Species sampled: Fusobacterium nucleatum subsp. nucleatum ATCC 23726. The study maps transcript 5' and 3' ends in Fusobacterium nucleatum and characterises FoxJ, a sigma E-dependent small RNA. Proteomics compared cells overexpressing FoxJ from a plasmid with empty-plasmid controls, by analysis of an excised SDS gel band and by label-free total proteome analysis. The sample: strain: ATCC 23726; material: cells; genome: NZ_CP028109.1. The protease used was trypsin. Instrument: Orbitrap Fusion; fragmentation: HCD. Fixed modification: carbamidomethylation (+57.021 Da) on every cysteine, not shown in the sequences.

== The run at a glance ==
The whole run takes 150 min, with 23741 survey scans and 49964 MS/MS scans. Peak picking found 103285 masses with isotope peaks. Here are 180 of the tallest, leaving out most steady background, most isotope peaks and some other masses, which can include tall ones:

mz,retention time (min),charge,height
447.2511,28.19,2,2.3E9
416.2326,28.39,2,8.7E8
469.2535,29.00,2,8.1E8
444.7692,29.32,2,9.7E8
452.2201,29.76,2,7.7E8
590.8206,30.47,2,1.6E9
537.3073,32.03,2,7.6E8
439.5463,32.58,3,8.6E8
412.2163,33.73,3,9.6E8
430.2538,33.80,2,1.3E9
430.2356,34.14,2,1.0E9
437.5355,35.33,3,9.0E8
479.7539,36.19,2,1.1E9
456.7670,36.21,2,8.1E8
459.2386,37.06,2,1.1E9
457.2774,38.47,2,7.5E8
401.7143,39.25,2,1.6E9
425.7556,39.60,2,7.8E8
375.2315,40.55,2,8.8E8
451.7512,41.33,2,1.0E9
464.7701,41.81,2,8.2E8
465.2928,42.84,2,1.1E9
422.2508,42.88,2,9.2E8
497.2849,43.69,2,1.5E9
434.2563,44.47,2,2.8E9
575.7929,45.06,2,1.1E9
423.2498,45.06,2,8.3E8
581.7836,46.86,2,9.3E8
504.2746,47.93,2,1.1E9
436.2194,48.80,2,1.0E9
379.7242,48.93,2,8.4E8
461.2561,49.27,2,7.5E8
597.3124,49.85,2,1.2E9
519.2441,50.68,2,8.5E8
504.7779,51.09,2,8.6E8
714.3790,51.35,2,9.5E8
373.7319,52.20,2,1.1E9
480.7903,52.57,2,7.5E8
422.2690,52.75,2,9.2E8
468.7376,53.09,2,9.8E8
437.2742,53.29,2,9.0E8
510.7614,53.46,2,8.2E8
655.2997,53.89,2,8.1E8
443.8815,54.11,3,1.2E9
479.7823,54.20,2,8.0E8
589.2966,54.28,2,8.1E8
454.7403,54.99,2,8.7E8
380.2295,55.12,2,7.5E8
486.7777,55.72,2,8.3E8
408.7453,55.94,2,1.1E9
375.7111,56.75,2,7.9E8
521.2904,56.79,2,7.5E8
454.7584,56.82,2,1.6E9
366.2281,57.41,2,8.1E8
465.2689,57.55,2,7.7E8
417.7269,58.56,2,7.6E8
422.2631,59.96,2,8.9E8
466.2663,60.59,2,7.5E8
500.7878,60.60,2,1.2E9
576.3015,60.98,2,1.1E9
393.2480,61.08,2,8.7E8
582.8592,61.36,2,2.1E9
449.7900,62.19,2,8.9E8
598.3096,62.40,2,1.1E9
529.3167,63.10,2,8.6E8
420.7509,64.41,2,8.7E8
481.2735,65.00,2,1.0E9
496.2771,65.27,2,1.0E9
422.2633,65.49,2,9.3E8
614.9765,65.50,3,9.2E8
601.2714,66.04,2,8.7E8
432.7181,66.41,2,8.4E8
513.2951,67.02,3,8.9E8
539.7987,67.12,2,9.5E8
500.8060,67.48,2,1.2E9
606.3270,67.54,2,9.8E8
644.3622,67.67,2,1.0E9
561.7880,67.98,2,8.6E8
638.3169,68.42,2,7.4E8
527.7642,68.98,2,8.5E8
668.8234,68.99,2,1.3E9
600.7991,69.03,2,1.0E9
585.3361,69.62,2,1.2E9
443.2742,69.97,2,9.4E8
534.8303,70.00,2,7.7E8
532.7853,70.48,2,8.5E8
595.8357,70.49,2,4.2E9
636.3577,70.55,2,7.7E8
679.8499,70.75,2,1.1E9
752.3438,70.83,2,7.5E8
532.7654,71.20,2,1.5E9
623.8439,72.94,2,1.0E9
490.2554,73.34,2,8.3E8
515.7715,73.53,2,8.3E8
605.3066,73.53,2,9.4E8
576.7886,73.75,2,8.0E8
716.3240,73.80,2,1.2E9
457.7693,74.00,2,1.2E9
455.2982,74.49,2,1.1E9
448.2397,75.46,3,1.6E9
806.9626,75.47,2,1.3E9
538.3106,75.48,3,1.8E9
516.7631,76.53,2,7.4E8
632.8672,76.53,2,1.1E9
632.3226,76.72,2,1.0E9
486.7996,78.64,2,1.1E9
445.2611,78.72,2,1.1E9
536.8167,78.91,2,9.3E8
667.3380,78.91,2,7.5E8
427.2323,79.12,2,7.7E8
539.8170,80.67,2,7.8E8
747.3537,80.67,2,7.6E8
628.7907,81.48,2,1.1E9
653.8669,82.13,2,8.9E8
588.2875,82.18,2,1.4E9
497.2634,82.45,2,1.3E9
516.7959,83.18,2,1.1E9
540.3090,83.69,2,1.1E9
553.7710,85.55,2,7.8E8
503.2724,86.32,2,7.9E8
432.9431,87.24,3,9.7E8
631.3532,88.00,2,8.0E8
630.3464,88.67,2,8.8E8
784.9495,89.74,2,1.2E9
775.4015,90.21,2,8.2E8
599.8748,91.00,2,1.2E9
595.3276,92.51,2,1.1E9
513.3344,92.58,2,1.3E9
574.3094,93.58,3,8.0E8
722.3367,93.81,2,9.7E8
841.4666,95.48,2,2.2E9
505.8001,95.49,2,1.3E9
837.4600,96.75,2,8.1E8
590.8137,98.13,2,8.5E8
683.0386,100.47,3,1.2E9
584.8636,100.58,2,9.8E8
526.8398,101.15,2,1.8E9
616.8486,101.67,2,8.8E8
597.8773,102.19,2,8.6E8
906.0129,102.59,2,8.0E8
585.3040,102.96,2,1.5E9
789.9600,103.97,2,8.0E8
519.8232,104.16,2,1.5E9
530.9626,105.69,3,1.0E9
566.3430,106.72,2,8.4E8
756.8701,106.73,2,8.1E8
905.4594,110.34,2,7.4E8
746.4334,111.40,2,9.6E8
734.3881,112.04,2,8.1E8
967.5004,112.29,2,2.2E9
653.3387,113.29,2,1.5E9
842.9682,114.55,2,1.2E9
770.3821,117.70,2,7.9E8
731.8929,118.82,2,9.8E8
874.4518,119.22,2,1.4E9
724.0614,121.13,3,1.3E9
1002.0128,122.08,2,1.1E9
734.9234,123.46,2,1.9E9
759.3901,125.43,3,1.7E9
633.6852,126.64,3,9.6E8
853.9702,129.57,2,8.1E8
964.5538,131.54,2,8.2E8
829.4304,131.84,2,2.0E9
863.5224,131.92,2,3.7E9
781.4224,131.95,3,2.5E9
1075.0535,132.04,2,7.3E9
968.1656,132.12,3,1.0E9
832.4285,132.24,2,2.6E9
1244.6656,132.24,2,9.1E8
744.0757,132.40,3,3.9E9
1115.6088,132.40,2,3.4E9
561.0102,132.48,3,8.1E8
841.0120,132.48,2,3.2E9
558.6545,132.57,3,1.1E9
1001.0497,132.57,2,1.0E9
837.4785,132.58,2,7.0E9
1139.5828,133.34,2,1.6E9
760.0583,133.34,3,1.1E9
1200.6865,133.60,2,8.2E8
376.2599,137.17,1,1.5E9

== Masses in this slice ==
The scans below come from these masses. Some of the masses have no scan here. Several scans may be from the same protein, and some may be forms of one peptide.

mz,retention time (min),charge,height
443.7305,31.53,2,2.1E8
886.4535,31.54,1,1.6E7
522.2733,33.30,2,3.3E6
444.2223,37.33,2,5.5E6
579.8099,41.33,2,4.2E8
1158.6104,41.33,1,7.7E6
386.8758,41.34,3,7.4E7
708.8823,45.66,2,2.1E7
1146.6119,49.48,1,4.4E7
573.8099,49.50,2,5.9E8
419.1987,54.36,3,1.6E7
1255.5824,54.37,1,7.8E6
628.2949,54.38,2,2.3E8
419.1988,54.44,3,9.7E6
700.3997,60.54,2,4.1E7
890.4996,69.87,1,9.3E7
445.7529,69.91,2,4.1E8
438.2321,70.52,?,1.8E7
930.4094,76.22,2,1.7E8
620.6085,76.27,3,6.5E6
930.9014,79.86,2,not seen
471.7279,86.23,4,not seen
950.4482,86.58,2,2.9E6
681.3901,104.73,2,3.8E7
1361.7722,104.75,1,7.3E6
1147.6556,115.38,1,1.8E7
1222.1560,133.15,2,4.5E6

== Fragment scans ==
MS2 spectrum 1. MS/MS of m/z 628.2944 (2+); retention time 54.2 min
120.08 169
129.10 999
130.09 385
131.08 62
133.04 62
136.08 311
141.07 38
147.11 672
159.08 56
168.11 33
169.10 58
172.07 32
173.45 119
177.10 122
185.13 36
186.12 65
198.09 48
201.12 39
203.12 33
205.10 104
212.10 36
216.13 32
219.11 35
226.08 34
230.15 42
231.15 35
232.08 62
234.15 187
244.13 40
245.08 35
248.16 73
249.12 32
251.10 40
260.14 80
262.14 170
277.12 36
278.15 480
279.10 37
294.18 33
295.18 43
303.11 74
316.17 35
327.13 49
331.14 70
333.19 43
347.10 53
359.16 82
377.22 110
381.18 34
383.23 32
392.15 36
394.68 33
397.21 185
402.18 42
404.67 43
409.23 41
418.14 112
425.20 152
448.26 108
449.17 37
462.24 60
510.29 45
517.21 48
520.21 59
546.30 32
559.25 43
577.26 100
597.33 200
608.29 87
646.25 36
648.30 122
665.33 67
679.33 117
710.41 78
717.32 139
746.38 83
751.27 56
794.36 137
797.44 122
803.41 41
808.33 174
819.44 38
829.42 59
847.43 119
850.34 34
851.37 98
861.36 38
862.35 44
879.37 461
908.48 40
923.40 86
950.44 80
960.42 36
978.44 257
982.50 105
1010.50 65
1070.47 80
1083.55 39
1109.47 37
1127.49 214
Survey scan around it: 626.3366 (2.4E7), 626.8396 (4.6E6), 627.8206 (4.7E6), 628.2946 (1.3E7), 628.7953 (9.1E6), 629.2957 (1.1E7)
Rank 1: KGFEDACAVMK (very strong, 99%)
Peaks accounted for: 120.08 imm F, 129.10 y1-H2O, 130.09 y1-NH3, 133.04 imm C(cam), 147.11 y1, 168.11 b2-H2O, 169.10 b2-NH3, 177.10 internal GF-CO, 186.12 b2, 205.10 internal GF, 232.08 internal AC, 245.08 internal ED, 249.12 internal FE-CO, 260.14 y2-H2O, 277.12 internal FE, 278.15 y2, 303.11 internal ACA, 316.17 b3-NH3, 331.14 internal CAV, 333.19 b3, 347.10 internal DAC, 377.22 y3, 392.15 internal FED, 402.18 internal ACAV, 404.67 b7²⁺, 418.14 internal DACA, 448.26 y4, 449.17 internal GFED, 462.24 b4, 559.25 b5-H2O, 577.26 b5, 608.29 y5, 648.30 b6, 679.33 y6, 794.36 y7, 808.33 b7, 851.37 a8, 861.36 b8-H2O, 862.35 b8-NH3, 879.37 b8, 923.40 y8, 950.44 a9, 960.42 b9-H2O, 978.44 b9, 1070.47 y9, 1109.47 b10, 1127.49 y10

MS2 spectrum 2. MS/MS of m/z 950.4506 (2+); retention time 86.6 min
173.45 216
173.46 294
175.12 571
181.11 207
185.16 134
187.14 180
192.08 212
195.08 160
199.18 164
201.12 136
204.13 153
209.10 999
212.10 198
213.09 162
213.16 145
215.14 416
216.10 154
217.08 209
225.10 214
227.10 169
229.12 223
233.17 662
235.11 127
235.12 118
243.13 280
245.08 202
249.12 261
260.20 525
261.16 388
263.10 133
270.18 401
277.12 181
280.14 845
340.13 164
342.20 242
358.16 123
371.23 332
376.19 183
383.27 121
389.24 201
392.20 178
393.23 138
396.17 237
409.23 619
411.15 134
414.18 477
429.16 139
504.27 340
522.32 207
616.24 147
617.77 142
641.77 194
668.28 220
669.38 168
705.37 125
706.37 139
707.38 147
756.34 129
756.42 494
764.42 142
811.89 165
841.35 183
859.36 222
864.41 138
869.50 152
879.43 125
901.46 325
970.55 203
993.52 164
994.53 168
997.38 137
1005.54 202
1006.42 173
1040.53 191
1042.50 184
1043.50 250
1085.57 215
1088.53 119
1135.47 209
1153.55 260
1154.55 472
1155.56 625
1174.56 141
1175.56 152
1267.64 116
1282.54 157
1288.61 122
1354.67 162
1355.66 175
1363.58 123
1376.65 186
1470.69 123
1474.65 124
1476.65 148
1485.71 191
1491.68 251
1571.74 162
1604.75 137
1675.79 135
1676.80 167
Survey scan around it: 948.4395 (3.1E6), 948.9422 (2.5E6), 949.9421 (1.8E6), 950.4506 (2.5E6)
Rank 1: AHAIDCM(ox)DTISFLPHR (very strong, 99%)
Peaks accounted for: 175.12 y1, 181.11 a2, 209.10 b2, 280.14 b3, 392.20 y3-NH3, 393.23 b4, 409.23 y3, 522.32 y4, 668.28 b6, 669.38 y5, 756.42 y6, 869.50 y7, 970.55 y8, 1085.57 y9
Probably co-isolated: FEHSDKDFEFIDEIK/2 at m/z 949.95, with 260.20 y2, 277.12 b2, 389.24 y3, 414.18 b3, 504.27 y4, 616.24 b5, 764.42 y6, 859.36 b7, 1006.42 b8, 1040.53 y8, 1135.47 b9, 1155.56 y9, 1282.54 b10, 1485.71 y12

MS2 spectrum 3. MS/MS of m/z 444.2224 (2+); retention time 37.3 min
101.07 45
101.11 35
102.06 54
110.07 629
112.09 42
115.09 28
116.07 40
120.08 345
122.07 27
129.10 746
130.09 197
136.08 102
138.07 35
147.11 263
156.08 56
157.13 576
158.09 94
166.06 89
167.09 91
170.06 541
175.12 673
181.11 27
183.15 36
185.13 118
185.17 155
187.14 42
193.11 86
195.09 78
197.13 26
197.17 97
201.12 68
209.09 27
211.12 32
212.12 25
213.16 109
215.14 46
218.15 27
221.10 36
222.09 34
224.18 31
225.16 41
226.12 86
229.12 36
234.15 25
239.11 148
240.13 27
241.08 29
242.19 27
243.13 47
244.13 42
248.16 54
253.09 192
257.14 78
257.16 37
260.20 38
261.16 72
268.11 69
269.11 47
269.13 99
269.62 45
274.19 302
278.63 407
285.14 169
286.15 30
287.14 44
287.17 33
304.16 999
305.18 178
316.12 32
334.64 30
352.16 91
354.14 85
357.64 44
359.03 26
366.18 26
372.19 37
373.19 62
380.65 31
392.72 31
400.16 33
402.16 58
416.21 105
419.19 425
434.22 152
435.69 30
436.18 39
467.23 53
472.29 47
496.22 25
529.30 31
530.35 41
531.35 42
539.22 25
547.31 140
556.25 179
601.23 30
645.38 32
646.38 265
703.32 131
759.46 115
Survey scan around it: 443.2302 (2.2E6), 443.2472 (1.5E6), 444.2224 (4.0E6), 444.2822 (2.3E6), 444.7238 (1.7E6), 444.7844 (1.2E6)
Rank 1: AIFHN(deam)ER (very strong, 98%)
Peaks accounted for: 102.06 imm E, 110.07 imm H, 112.09 imm R-NH3, 120.08 imm F, 157.13 a2, 158.09 y1-NH3, 175.12 y1, 185.13 b2, 253.09 internal HN(deam), 257.14 internal FH-CO, 269.62 y4-H2O²⁺, 278.63 y4²⁺, 285.14 internal FH, 286.15 y2-H2O, 287.14 y2-NH3, 304.16 y2, 352.16 y5²⁺, 400.16 internal FHN(deam), 402.16 y3-NH3, 419.19 y3, 539.22 y4-NH3, 556.25 y4, 703.32 y5

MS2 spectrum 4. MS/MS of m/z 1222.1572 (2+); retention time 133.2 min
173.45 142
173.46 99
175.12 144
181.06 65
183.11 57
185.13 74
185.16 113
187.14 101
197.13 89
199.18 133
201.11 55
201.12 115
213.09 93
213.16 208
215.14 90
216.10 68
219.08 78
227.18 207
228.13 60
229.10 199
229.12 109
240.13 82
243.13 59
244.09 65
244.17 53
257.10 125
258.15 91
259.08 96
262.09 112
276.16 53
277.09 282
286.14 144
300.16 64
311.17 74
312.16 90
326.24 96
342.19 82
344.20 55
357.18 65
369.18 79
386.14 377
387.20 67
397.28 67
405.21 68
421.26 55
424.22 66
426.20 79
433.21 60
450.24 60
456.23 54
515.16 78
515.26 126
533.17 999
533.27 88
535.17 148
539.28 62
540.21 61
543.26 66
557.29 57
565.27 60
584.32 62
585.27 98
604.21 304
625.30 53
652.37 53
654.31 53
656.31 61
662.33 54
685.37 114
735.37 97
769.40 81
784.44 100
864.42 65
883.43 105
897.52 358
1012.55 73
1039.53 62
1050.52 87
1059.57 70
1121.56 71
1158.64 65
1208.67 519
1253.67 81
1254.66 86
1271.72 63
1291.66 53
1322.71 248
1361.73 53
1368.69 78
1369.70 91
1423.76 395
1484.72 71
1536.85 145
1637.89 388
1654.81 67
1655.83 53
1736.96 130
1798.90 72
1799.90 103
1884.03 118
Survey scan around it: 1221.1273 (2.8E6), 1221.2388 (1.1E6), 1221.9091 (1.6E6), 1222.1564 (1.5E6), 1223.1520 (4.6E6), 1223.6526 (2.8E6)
Rank 1: AGFNGIFVTITNPVDIVTYFVR (very strong, 99%)
Peaks accounted for: 175.12 y1, 311.17 internal NPV, 312.16 internal PVD, 421.26 y3, 426.20 internal NPVD, 543.26 b6-NH3, 584.32 y4, 685.37 y5, 784.44 y6, 897.52 y7, 1012.55 y8, 1208.67 y10, 1322.71 y11, 1423.76 y12, 1536.85 y13, 1637.89 y14, 1736.96 y15, 1884.03 y16

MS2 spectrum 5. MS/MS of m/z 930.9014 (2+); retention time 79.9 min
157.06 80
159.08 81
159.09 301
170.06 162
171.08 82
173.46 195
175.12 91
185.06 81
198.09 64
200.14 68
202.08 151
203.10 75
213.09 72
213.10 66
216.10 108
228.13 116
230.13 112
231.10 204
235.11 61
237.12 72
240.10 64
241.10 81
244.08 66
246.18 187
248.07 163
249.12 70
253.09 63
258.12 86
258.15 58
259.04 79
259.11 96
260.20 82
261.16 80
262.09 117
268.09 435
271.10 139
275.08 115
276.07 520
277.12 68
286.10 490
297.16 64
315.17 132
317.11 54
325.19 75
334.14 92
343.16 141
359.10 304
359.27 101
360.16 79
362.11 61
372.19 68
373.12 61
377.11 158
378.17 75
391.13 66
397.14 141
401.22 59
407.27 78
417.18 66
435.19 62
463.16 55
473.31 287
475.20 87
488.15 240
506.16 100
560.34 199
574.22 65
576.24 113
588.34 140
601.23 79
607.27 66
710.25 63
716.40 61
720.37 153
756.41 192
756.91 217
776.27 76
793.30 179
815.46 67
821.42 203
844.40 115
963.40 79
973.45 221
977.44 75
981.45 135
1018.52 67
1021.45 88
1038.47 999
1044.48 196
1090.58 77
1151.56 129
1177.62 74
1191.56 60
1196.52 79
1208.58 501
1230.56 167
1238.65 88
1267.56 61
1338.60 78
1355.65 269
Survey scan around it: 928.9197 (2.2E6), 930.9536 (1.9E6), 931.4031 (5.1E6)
Rank 1: N(deam)CTEFGIGCTCSNLVK (very strong, 99%)
Peaks accounted for: 228.13 internal GIG, 246.18 y2, 248.07 a2, 259.04 b2-NH3, 276.07 b2, 297.16 internal SNL-H2O, 315.17 internal SNL, 334.14 internal EFG, 359.10 b3-H2O, 359.27 y3, 360.16 internal TEF-H2O, 362.11 internal CSN, 373.12 internal CTE-H2O, 377.11 b3, 378.17 internal TEF, 391.13 internal CTE, 435.19 internal TEFG, 463.16 internal TCSN, 473.31 y4, 475.20 internal CSNL, 488.15 b4-H2O, 506.16 b4, 560.34 y5, 710.25 b6, 720.37 y6, 821.42 y7, 981.45 y8, 1021.45 y9-NH3, 1038.47 y9, 1151.56 y10, 1191.56 y11-NH3, 1208.58 y11, 1355.65 y12

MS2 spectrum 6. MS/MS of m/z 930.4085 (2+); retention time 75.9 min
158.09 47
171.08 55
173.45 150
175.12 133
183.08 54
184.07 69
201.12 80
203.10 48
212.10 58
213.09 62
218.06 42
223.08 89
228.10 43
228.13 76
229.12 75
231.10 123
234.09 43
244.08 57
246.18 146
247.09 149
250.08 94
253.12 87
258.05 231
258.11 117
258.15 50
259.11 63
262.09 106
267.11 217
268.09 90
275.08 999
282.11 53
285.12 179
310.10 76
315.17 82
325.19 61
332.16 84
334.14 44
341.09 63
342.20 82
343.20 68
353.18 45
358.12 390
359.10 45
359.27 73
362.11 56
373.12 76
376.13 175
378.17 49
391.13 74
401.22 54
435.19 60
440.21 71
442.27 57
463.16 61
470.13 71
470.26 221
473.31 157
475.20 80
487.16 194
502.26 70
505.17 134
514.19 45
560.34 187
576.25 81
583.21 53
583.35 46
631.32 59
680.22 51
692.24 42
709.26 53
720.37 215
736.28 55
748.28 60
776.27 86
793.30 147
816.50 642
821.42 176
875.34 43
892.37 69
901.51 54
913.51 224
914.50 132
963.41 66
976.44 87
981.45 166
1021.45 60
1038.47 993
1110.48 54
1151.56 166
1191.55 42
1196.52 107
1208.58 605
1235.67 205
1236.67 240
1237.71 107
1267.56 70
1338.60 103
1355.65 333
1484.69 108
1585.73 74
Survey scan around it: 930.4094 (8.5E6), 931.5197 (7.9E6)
Relative to scan 5, the neutral mass is about 0.99 Da lighter. Shared peaks include that scan's y5, y6, y7, y8, y9, y10, y11 and y12. Moved by the same mass: scan 5's b2 to 275.08, b3 to 376.13, b4 to 505.17, b6 to 709.26.
Rank 1: NCTEFGIGCTCSNLVK (very strong, 99%)
Peaks accounted for: 203.10 internal TE-CO, 213.09 internal TE-H2O, 218.06 internal GC, 228.13 internal NL, 231.10 internal TE, 234.09 internal CT-CO, 244.08 internal CT-H2O, 246.18 y2, 247.09 a2, 258.05 b2-NH3, 262.09 internal CT, 275.08 b2, 315.17 internal SNL, 334.14 internal EFG, 358.12 b3-H2O, 359.10 b3-NH3, 359.27 y3, 362.11 internal CSN, 373.12 internal CTE-H2O, 376.13 b3, 378.17 internal TEF, 391.13 internal CTE, 435.19 internal TEFG, 463.16 internal TCSN, 473.31 y4, 475.20 internal CSNL, 487.16 b4-H2O, 505.17 b4, 560.34 y5, 692.24 b6-NH3, 709.26 b6, 720.37 y6, 821.42 y7, 981.45 y8, 1021.45 y9-NH3, 1038.47 y9, 1151.56 y10, 1191.55 y11-NH3, 1208.58 y11, 1355.65 y12, 1484.69 y13, 1585.73 y14

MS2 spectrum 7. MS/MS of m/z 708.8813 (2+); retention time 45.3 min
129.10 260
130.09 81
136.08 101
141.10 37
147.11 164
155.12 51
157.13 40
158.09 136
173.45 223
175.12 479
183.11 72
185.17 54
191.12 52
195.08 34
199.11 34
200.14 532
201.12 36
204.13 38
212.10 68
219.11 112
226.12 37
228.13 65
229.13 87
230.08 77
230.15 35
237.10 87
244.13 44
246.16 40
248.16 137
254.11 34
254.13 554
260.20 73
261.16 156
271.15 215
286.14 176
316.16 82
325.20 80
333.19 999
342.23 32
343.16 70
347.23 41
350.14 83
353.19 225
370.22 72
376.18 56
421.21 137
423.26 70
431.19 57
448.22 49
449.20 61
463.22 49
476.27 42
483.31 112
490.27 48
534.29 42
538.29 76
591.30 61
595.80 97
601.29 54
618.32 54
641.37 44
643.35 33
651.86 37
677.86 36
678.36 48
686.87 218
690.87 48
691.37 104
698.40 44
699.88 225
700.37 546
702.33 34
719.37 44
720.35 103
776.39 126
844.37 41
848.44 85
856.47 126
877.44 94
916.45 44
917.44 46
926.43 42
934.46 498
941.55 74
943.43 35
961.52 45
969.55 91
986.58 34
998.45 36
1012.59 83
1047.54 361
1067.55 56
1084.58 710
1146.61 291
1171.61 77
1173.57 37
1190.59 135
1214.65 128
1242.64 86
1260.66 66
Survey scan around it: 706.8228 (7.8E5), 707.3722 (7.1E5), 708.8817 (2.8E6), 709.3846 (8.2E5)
Rank 1: NRVIGTGTGLDSAR (very strong, 99%)
Peaks accounted for: 158.09 y1-NH3, 175.12 y1, 229.13 y2-NH3, 246.16 y2, 254.13 b2-NH3, 271.15 b2, 286.14 internal GLD, 316.16 y3-NH3, 333.19 y3, 342.23 a3, 353.19 b3-NH3, 370.22 b3, 431.19 y4-NH3, 448.22 y4, 476.27 b10-H2O²⁺, 483.31 b4, 601.29 y6-NH3, 618.32 y6, 641.37 b6, 643.35 y13-NH3²⁺, 651.86 y13²⁺, 698.40 b7, 699.88 precursor-H2O²⁺, 700.37 precursor-NH3²⁺, 719.37 y7, 776.39 y8, 856.47 b9, 877.44 y9, 916.45 y10-H2O, 917.44 y10-NH3, 934.46 y10, 941.55 a10, 969.55 b10, 1047.54 y11, 1067.55 b11-NH3, 1084.58 b11, 1146.61 y12, 1171.61 b12, 1214.65 a13, 1242.64 b13

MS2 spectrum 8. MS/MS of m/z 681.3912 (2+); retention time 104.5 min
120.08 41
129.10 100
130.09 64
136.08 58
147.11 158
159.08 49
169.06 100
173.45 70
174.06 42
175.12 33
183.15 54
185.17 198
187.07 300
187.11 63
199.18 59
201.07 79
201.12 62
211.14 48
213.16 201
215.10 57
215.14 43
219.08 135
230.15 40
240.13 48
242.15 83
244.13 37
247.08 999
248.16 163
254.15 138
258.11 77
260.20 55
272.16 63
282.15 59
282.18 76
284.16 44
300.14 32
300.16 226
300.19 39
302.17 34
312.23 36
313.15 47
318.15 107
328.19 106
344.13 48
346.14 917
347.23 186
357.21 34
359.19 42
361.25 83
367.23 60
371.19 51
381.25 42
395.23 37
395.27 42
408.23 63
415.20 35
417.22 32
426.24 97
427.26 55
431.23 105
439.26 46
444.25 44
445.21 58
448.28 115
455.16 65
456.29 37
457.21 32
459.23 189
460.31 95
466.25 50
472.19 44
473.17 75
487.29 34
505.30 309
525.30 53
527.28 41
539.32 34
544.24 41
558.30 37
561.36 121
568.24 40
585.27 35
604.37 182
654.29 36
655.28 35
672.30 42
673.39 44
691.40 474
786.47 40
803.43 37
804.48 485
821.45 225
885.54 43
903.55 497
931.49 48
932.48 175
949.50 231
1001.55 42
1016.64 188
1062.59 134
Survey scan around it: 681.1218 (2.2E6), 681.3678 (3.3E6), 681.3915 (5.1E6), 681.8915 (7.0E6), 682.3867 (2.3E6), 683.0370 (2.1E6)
Rank 1: MDVIVISVGSLTK (very strong, 99%)
Peaks accounted for: 129.10 y1-H2O, 130.09 y1-NH3, 147.11 y1, 185.17 internal VI-CO, 187.11 internal SV, 201.12 internal IS, 213.16 internal VI, 215.10 internal DV, 215.14 internal LT, 219.08 a2, 230.15 y2-H2O, 244.13 internal SVG, 247.08 b2, 248.16 y2, 282.18 internal VIS-H2O, 284.16 internal SLT-H2O, 300.19 internal VIS, 302.17 internal SLT, 312.23 internal VIV, 318.15 a3, 328.19 internal DVI, 346.14 b3, 357.21 internal ISVG, 359.19 internal GSLT, 361.25 y3, 427.26 internal DVIV, 431.23 a4, 448.28 y4, 459.23 b4, 487.29 y5-H2O, 505.30 y5, 558.30 b5, 604.37 y6, 673.39 y7-H2O, 691.40 y7, 786.47 y8-H2O, 804.48 y8, 885.54 y9-H2O, 903.55 y9, 1001.55 b10, 1016.64 y10
Probably co-isolated: EGIIQEMTLSIK/2 at m/z 681.37, with 187.07 b2, 260.20 y2, 300.16 b3, 347.23 y3, 460.31 y4, 561.36 y5, 821.45 y7, 949.50 y8, 1062.59 y9

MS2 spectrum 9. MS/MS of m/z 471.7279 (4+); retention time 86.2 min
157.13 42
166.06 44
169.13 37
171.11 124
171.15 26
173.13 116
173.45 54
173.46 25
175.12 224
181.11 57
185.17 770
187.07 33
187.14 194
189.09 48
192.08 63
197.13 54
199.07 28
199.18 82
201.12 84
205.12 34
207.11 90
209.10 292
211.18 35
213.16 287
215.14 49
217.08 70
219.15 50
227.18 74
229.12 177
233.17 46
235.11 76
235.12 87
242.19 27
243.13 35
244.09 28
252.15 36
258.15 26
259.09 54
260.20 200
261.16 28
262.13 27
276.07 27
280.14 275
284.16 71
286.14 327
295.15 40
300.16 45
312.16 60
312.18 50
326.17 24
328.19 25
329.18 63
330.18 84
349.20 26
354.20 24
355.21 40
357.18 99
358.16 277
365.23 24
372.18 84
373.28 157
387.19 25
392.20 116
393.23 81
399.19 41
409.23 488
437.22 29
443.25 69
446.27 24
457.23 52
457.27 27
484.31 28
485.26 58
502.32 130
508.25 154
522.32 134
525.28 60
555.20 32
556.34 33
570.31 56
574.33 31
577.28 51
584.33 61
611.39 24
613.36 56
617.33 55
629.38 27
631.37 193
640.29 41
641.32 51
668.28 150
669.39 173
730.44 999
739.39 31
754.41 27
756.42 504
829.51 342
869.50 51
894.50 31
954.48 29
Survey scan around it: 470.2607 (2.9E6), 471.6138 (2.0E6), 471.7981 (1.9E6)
Compared with scan 2, the neutral mass is about 16.00 Da lighter. The peaks in common include scan 2's b4, b6, y1, y3, y4, y5, y6 and y7.
Rank 1: AHAIDCMDTISFLPHR (very strong, 99%)
Peaks accounted for: 175.12 y1, 181.11 a2, 205.12 y3²⁺, 209.10 b2, 252.15 a3, 262.13 b3-H2O, 280.14 b3, 295.15 y2-NH3, 300.16 internal AID, 312.18 y2, 365.23 a4, 392.20 y3-NH3, 393.23 b4, 409.23 y3, 437.22 internal HAID, 508.25 b5, 522.32 y4, 640.29 a6, 668.28 b6, 669.39 y5, 739.39 y6-NH3, 756.42 y6, 869.50 y7

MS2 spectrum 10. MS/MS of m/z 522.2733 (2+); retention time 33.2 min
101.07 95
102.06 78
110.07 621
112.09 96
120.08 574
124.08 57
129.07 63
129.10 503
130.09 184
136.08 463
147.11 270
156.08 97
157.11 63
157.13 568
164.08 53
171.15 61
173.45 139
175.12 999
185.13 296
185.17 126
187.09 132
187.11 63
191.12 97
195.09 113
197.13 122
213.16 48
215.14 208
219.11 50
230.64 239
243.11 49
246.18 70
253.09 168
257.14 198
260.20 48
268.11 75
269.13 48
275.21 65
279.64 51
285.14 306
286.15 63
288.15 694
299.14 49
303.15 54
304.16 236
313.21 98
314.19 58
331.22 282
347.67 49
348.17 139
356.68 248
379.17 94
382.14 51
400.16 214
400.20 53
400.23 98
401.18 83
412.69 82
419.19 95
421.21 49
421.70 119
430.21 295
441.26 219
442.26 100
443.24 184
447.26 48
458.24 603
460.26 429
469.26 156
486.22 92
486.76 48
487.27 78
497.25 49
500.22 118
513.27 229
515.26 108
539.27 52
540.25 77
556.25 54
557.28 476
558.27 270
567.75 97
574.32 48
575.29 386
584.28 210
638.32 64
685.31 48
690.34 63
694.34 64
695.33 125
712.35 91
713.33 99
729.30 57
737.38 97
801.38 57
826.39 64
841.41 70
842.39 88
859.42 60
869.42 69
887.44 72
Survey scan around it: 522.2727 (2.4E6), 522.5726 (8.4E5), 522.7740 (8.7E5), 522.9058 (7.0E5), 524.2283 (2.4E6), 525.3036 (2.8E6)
Compared with scan 3, this peptide measures about 156.10 Da heavier. Recurring here: scan 3's b2 and y1. Moved by the same mass, divided by the ion's charge: that scan's y2 to 460.26 (y3 here), y3 to 575.29 (y4 here), y4 to 712.35 (y5 here), y4²⁺ to 356.68 (y5²⁺ here), y5 to 859.42 (y6 here).
Rank 1: AIFHN(deam)ERR (very strong, 99%)
Peaks accounted for: 102.06 imm E, 110.07 imm H, 112.09 imm R-NH3, 120.08 imm F, 157.11 y1-H2O, 157.13 a2, 175.12 y1, 185.13 b2, 253.09 internal HN(deam), 257.14 internal FH-CO, 279.64 y4-NH3²⁺, 285.14 internal FH, 286.15 internal ER, 288.15 y4²⁺, 313.21 y2-H2O, 314.19 y2-NH3, 331.22 y2, 347.67 y5-H2O²⁺, 348.17 b6-H2O²⁺, 356.68 y5²⁺, 382.14 internal HN(deam)E, 400.16 internal FHN(deam), 401.18 internal N(deam)ER, 421.21 y6-H2O²⁺, 421.70 y6-NH3²⁺, 430.21 y6²⁺, 441.26 a4, 442.26 y3-H2O, 443.24 y3-NH3, 460.26 y3, 469.26 b4, 486.76 y7²⁺, 513.27 precursor-H2O²⁺, 557.28 y4-H2O, 558.27 y4-NH3, 575.29 y4, 584.28 b5, 694.34 y5-H2O, 712.35 y5, 713.33 b6, 841.41 y6-H2O, 842.39 y6-NH3, 859.42 y6, 869.42 b7

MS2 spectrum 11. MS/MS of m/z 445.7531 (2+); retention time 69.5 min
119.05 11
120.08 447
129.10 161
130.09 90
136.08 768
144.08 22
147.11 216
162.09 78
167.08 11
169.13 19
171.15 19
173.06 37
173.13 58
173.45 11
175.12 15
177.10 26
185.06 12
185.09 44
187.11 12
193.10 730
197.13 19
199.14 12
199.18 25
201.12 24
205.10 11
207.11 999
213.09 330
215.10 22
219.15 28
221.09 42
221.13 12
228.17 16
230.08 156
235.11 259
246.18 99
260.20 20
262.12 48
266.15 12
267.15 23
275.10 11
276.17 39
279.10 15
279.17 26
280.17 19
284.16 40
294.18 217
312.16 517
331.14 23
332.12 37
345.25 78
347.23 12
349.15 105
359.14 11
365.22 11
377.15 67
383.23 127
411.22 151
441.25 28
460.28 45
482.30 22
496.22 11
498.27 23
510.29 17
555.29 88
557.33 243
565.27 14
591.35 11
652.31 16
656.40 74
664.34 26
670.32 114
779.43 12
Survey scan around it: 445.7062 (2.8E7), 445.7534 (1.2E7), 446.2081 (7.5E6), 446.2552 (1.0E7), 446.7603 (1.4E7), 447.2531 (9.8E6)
Rank 1: SFVPDVVK (very strong, 99%)
Peaks accounted for: 120.08 imm F, 129.10 y1-H2O, 130.09 y1-NH3, 147.11 y1, 207.11 a2, 228.17 y2-H2O, 235.11 b2, 246.18 y2, 279.17 y5²⁺, 312.16 internal VPD, 345.25 y3, 411.22 internal VPDV, 460.28 y4, 557.33 y5, 656.40 y6
Probably co-isolated: GYDGGFFK/2 at m/z 445.71, with 221.09 b2, 294.18 y2, 441.25 y3, 498.27 y4, 555.29 y5, 670.32 y6

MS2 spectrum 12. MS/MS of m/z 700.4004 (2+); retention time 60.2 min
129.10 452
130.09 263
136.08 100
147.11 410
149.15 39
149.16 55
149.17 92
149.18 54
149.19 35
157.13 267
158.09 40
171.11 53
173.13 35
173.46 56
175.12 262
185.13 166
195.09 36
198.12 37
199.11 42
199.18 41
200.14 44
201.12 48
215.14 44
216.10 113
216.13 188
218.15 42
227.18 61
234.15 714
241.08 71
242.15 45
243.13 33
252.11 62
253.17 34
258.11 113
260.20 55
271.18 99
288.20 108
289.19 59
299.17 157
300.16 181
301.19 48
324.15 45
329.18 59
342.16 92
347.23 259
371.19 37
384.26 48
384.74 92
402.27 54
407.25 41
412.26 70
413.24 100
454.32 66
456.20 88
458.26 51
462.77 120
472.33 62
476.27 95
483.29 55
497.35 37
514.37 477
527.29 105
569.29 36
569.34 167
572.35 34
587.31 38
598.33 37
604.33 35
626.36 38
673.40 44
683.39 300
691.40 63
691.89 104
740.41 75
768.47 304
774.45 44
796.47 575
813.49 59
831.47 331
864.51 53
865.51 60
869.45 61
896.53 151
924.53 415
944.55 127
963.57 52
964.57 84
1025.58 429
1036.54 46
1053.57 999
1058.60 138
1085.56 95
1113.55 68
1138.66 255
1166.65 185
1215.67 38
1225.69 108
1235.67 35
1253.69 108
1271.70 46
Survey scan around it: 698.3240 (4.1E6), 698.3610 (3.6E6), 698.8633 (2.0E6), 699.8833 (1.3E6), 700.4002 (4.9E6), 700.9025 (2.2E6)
Rank 1: AIIRDGGIQELSK (very strong, 99%)
Peaks accounted for: 129.10 y1-H2O, 130.09 y1-NH3, 147.11 y1, 157.13 a2, 171.11 internal GI, 173.13 internal LS-CO, 185.13 b2, 199.18 internal II-CO, 201.12 internal LS, 215.14 internal EL-CO, 216.13 y2-H2O, 227.18 internal II, 234.15 y2, 242.15 internal IQ, 243.13 internal EL, 258.11 internal QE, 299.17 internal GIQ, 347.23 y3, 371.19 internal IQE, 454.32 b4, 458.26 y4-H2O, 462.77 b9²⁺, 476.27 y4, 527.29 b10²⁺, 569.34 b5, 587.31 y5-NH3, 604.33 y5, 626.36 b6, 683.39 b7, 691.40 precursor-H2O²⁺, 691.89 precursor-NH3²⁺, 768.47 a8, 796.47 b8, 896.53 a9, 924.53 b9, 1025.58 a10, 1036.54 b10-NH3, 1053.57 b10, 1085.56 y10-NH3, 1138.66 a11, 1166.65 b11, 1215.67 y11, 1225.69 a12, 1235.67 b12-H2O, 1253.69 b12

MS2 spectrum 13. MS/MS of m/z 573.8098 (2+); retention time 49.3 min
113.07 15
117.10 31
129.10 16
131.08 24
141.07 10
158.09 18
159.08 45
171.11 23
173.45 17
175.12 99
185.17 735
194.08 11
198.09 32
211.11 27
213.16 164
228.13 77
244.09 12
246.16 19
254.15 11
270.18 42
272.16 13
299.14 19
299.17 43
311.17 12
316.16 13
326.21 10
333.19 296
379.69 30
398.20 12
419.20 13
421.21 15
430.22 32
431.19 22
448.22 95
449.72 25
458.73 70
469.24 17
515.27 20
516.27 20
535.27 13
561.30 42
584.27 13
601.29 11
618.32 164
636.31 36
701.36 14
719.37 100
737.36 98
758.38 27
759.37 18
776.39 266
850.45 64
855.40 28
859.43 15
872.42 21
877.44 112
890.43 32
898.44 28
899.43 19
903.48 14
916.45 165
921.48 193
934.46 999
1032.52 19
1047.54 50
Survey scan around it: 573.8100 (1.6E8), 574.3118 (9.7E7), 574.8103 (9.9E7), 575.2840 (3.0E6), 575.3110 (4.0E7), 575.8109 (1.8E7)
Relative to scan 7, the neutral mass is about 270.14 Da lighter. The peaks in common include that scan's y3, y4, y6, y7, y8, y9, y10 and y11. Shifted by that mass: scan 7's b4 to 213.16 (b2 here).
Rank 1: VIGTGTGLDSAR (very strong, 99%)
Peaks accounted for: 131.08 internal GT-CO, 141.07 internal GT-H2O, 158.09 y1-NH3, 159.08 internal GT, 171.11 internal IG, 175.12 y1, 185.17 a2, 213.16 b2, 246.16 y2, 254.15 internal IGT-H2O, 270.18 b3, 272.16 internal IGT, 316.16 y3-NH3, 333.19 y3, 379.69 y8-H2O²⁺, 430.22 y9-H2O²⁺, 431.19 y4-NH3, 448.22 y4, 458.73 y10-H2O²⁺, 515.27 y11-H2O²⁺, 561.30 y5, 601.29 y6-NH3, 618.32 y6, 701.36 y7-H2O, 719.37 y7, 758.38 y8-H2O, 759.37 y8-NH3, 776.39 y8, 859.43 y9-H2O, 877.44 y9, 916.45 y10-H2O, 934.46 y10, 1047.54 y11

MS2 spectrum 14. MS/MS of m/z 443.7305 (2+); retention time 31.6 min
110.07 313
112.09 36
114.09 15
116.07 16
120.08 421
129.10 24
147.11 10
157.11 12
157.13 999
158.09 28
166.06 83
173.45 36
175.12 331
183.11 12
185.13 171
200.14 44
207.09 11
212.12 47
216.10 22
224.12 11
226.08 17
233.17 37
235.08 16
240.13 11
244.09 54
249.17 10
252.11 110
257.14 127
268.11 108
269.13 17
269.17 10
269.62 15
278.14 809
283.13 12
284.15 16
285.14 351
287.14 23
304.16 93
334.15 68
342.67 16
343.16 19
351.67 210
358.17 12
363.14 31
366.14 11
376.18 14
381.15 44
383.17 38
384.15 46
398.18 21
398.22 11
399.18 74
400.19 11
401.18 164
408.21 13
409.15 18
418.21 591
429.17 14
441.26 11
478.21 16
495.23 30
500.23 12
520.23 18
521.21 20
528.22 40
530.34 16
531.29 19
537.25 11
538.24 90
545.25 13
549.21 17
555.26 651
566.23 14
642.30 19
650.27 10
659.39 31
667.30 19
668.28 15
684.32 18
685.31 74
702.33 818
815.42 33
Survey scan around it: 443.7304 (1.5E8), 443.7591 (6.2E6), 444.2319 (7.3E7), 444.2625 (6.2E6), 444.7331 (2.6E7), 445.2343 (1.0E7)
Against scan 3, this peptide measures about 0.98 Da lighter. Shared peaks include that scan's b2, y1 and y2. Moved by the same mass, divided by the ion's charge: that scan's y3 to 418.21, y4 to 555.26, y4²⁺ to 278.14, y5 to 702.33, y5²⁺ to 351.67.
Rank 1: AIFHNER (very strong, 99%)
Peaks accounted for: 110.07 imm H, 112.09 imm R-NH3, 120.08 imm F, 157.11 y1-H2O, 157.13 a2, 158.09 y1-NH3, 175.12 y1, 185.13 b2, 216.10 internal NE-CO, 224.12 internal HN-CO, 226.08 internal NE-H2O, 244.09 internal NE, 252.11 internal HN, 257.14 internal FH-CO, 269.13 y4-H2O²⁺, 269.62 y4-NH3²⁺, 278.14 y4²⁺, 285.14 internal FH, 287.14 y2-NH3, 304.16 y2, 342.67 y5-H2O²⁺, 343.16 y5-NH3²⁺, 351.67 y5²⁺, 363.14 internal HNE-H2O, 381.15 internal HNE, 398.22 internal IFH, 399.18 internal FHN, 401.18 y3-NH3, 408.21 y6²⁺, 418.21 y3, 528.22 internal FHNE, 537.25 y4-H2O, 538.24 y4-NH3, 555.26 y4, 684.32 y5-H2O, 685.31 y5-NH3, 702.33 y5, 815.42 y6

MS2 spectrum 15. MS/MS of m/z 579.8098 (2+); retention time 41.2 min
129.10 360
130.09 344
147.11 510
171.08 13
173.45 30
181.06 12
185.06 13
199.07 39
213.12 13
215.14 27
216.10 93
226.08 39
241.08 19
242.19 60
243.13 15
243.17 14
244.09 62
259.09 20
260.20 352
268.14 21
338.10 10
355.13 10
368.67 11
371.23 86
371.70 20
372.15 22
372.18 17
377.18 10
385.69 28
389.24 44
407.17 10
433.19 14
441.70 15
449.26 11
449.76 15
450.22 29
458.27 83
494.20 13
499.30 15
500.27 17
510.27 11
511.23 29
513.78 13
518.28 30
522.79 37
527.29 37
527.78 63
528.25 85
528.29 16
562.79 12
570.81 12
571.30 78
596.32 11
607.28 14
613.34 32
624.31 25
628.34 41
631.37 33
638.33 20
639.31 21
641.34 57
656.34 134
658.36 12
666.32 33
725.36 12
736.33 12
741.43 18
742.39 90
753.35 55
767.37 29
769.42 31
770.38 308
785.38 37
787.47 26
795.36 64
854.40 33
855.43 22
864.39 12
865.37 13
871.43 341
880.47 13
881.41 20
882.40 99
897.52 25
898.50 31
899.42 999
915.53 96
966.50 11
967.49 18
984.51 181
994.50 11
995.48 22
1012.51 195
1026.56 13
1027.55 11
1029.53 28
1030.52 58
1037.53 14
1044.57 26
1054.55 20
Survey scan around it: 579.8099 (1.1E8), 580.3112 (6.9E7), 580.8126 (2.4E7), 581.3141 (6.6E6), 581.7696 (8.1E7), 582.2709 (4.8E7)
Rank 1: NEQRLEELK (very strong, 99%)
Peaks accounted for: 129.10 y1-H2O, 130.09 y1-NH3, 147.11 y1, 215.14 internal LE-CO, 216.10 a2, 226.08 b2-H2O, 241.08 internal EE-H2O, 242.19 y2-H2O, 243.13 internal LE, 243.17 y2-NH3, 244.09 b2, 259.09 internal EE, 260.20 y2, 355.13 b3-NH3, 371.23 y3-H2O, 372.15 b3, 372.18 internal LEE, 377.18 b6-NH3²⁺, 385.69 b6²⁺, 389.24 y3, 441.70 b7-NH3²⁺, 449.26 y7-H2O²⁺, 449.76 y7-NH3²⁺, 450.22 b7²⁺, 458.27 y7²⁺, 500.27 y4-H2O, 511.23 b4-NH3, 513.78 y8-H2O²⁺, 518.28 y4, 522.79 y8²⁺, 527.29 internal EQRL, 528.25 b4, 570.81 precursor-H2O²⁺, 571.30 precursor-NH3²⁺, 613.34 a5, 624.31 b5-NH3, 631.37 y5, 641.34 b5, 742.39 a6, 753.35 b6-NH3, 770.38 b6, 787.47 y6, 871.43 a7, 881.41 b7-H2O, 882.40 b7-NH3, 897.52 y7-H2O, 898.50 y7-NH3, 899.42 b7, 915.53 y7, 984.51 a8, 994.50 b8-H2O, 995.48 b8-NH3, 1012.51 b8, 1026.56 y8-H2O, 1027.55 y8-NH3, 1044.57 y8

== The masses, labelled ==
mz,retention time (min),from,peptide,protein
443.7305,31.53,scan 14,AIFHNER,ldh
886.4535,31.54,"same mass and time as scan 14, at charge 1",AIFHNER,ldh
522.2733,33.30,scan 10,AIFHN(deam)ERR,ldh
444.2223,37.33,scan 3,AIFHN(deam)ER,ldh
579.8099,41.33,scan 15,NEQRLEELK,ldh
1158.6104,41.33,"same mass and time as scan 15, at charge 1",NEQRLEELK,ldh
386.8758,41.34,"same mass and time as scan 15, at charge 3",NEQRLEELK,ldh
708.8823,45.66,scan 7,NRVIGTGTGLDSAR,ldh
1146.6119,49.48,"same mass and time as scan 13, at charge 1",VIGTGTGLDSAR,ldh
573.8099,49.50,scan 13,VIGTGTGLDSAR,ldh
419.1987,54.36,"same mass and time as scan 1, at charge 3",KGFEDACAVMK,ldh
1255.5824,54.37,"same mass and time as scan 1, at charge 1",KGFEDACAVMK,ldh
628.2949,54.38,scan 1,KGFEDACAVMK,ldh
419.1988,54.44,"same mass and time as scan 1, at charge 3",KGFEDACAVMK,ldh
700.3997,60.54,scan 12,AIIRDGGIQELSK,ldh
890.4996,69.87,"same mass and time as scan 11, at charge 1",SFVPDVVK,ldh
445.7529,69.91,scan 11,SFVPDVVK,ldh
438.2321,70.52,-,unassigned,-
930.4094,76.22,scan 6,NCTEFGIGCTCSNLVK,ldh
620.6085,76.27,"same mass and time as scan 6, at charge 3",NCTEFGIGCTCSNLVK,ldh
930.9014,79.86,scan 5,N(deam)CTEFGIGCTCSNLVK,ldh
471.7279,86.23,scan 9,AHAIDCMDTISFLPHR,ldh
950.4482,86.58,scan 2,AHAIDCM(ox)DTISFLPHR,ldh
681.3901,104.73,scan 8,MDVIVISVGSLTK,ldh
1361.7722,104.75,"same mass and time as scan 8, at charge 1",MDVIVISVGSLTK,ldh
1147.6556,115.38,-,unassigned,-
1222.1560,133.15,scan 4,AGFNGIFVTITNPVDIVTYFVR,ldh

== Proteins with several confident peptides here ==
- Scans 1, 2, 3, 4, 5, 6, 7, 8, 9, 10, 11, 12, 13, 14 and 15: 12 peptides of L-lactate dehydrogenase (ldh, Q8RED8). These scans cover residues 44-94, 102-131, 139-152, 229-252 and 296-306 of its 318 residues.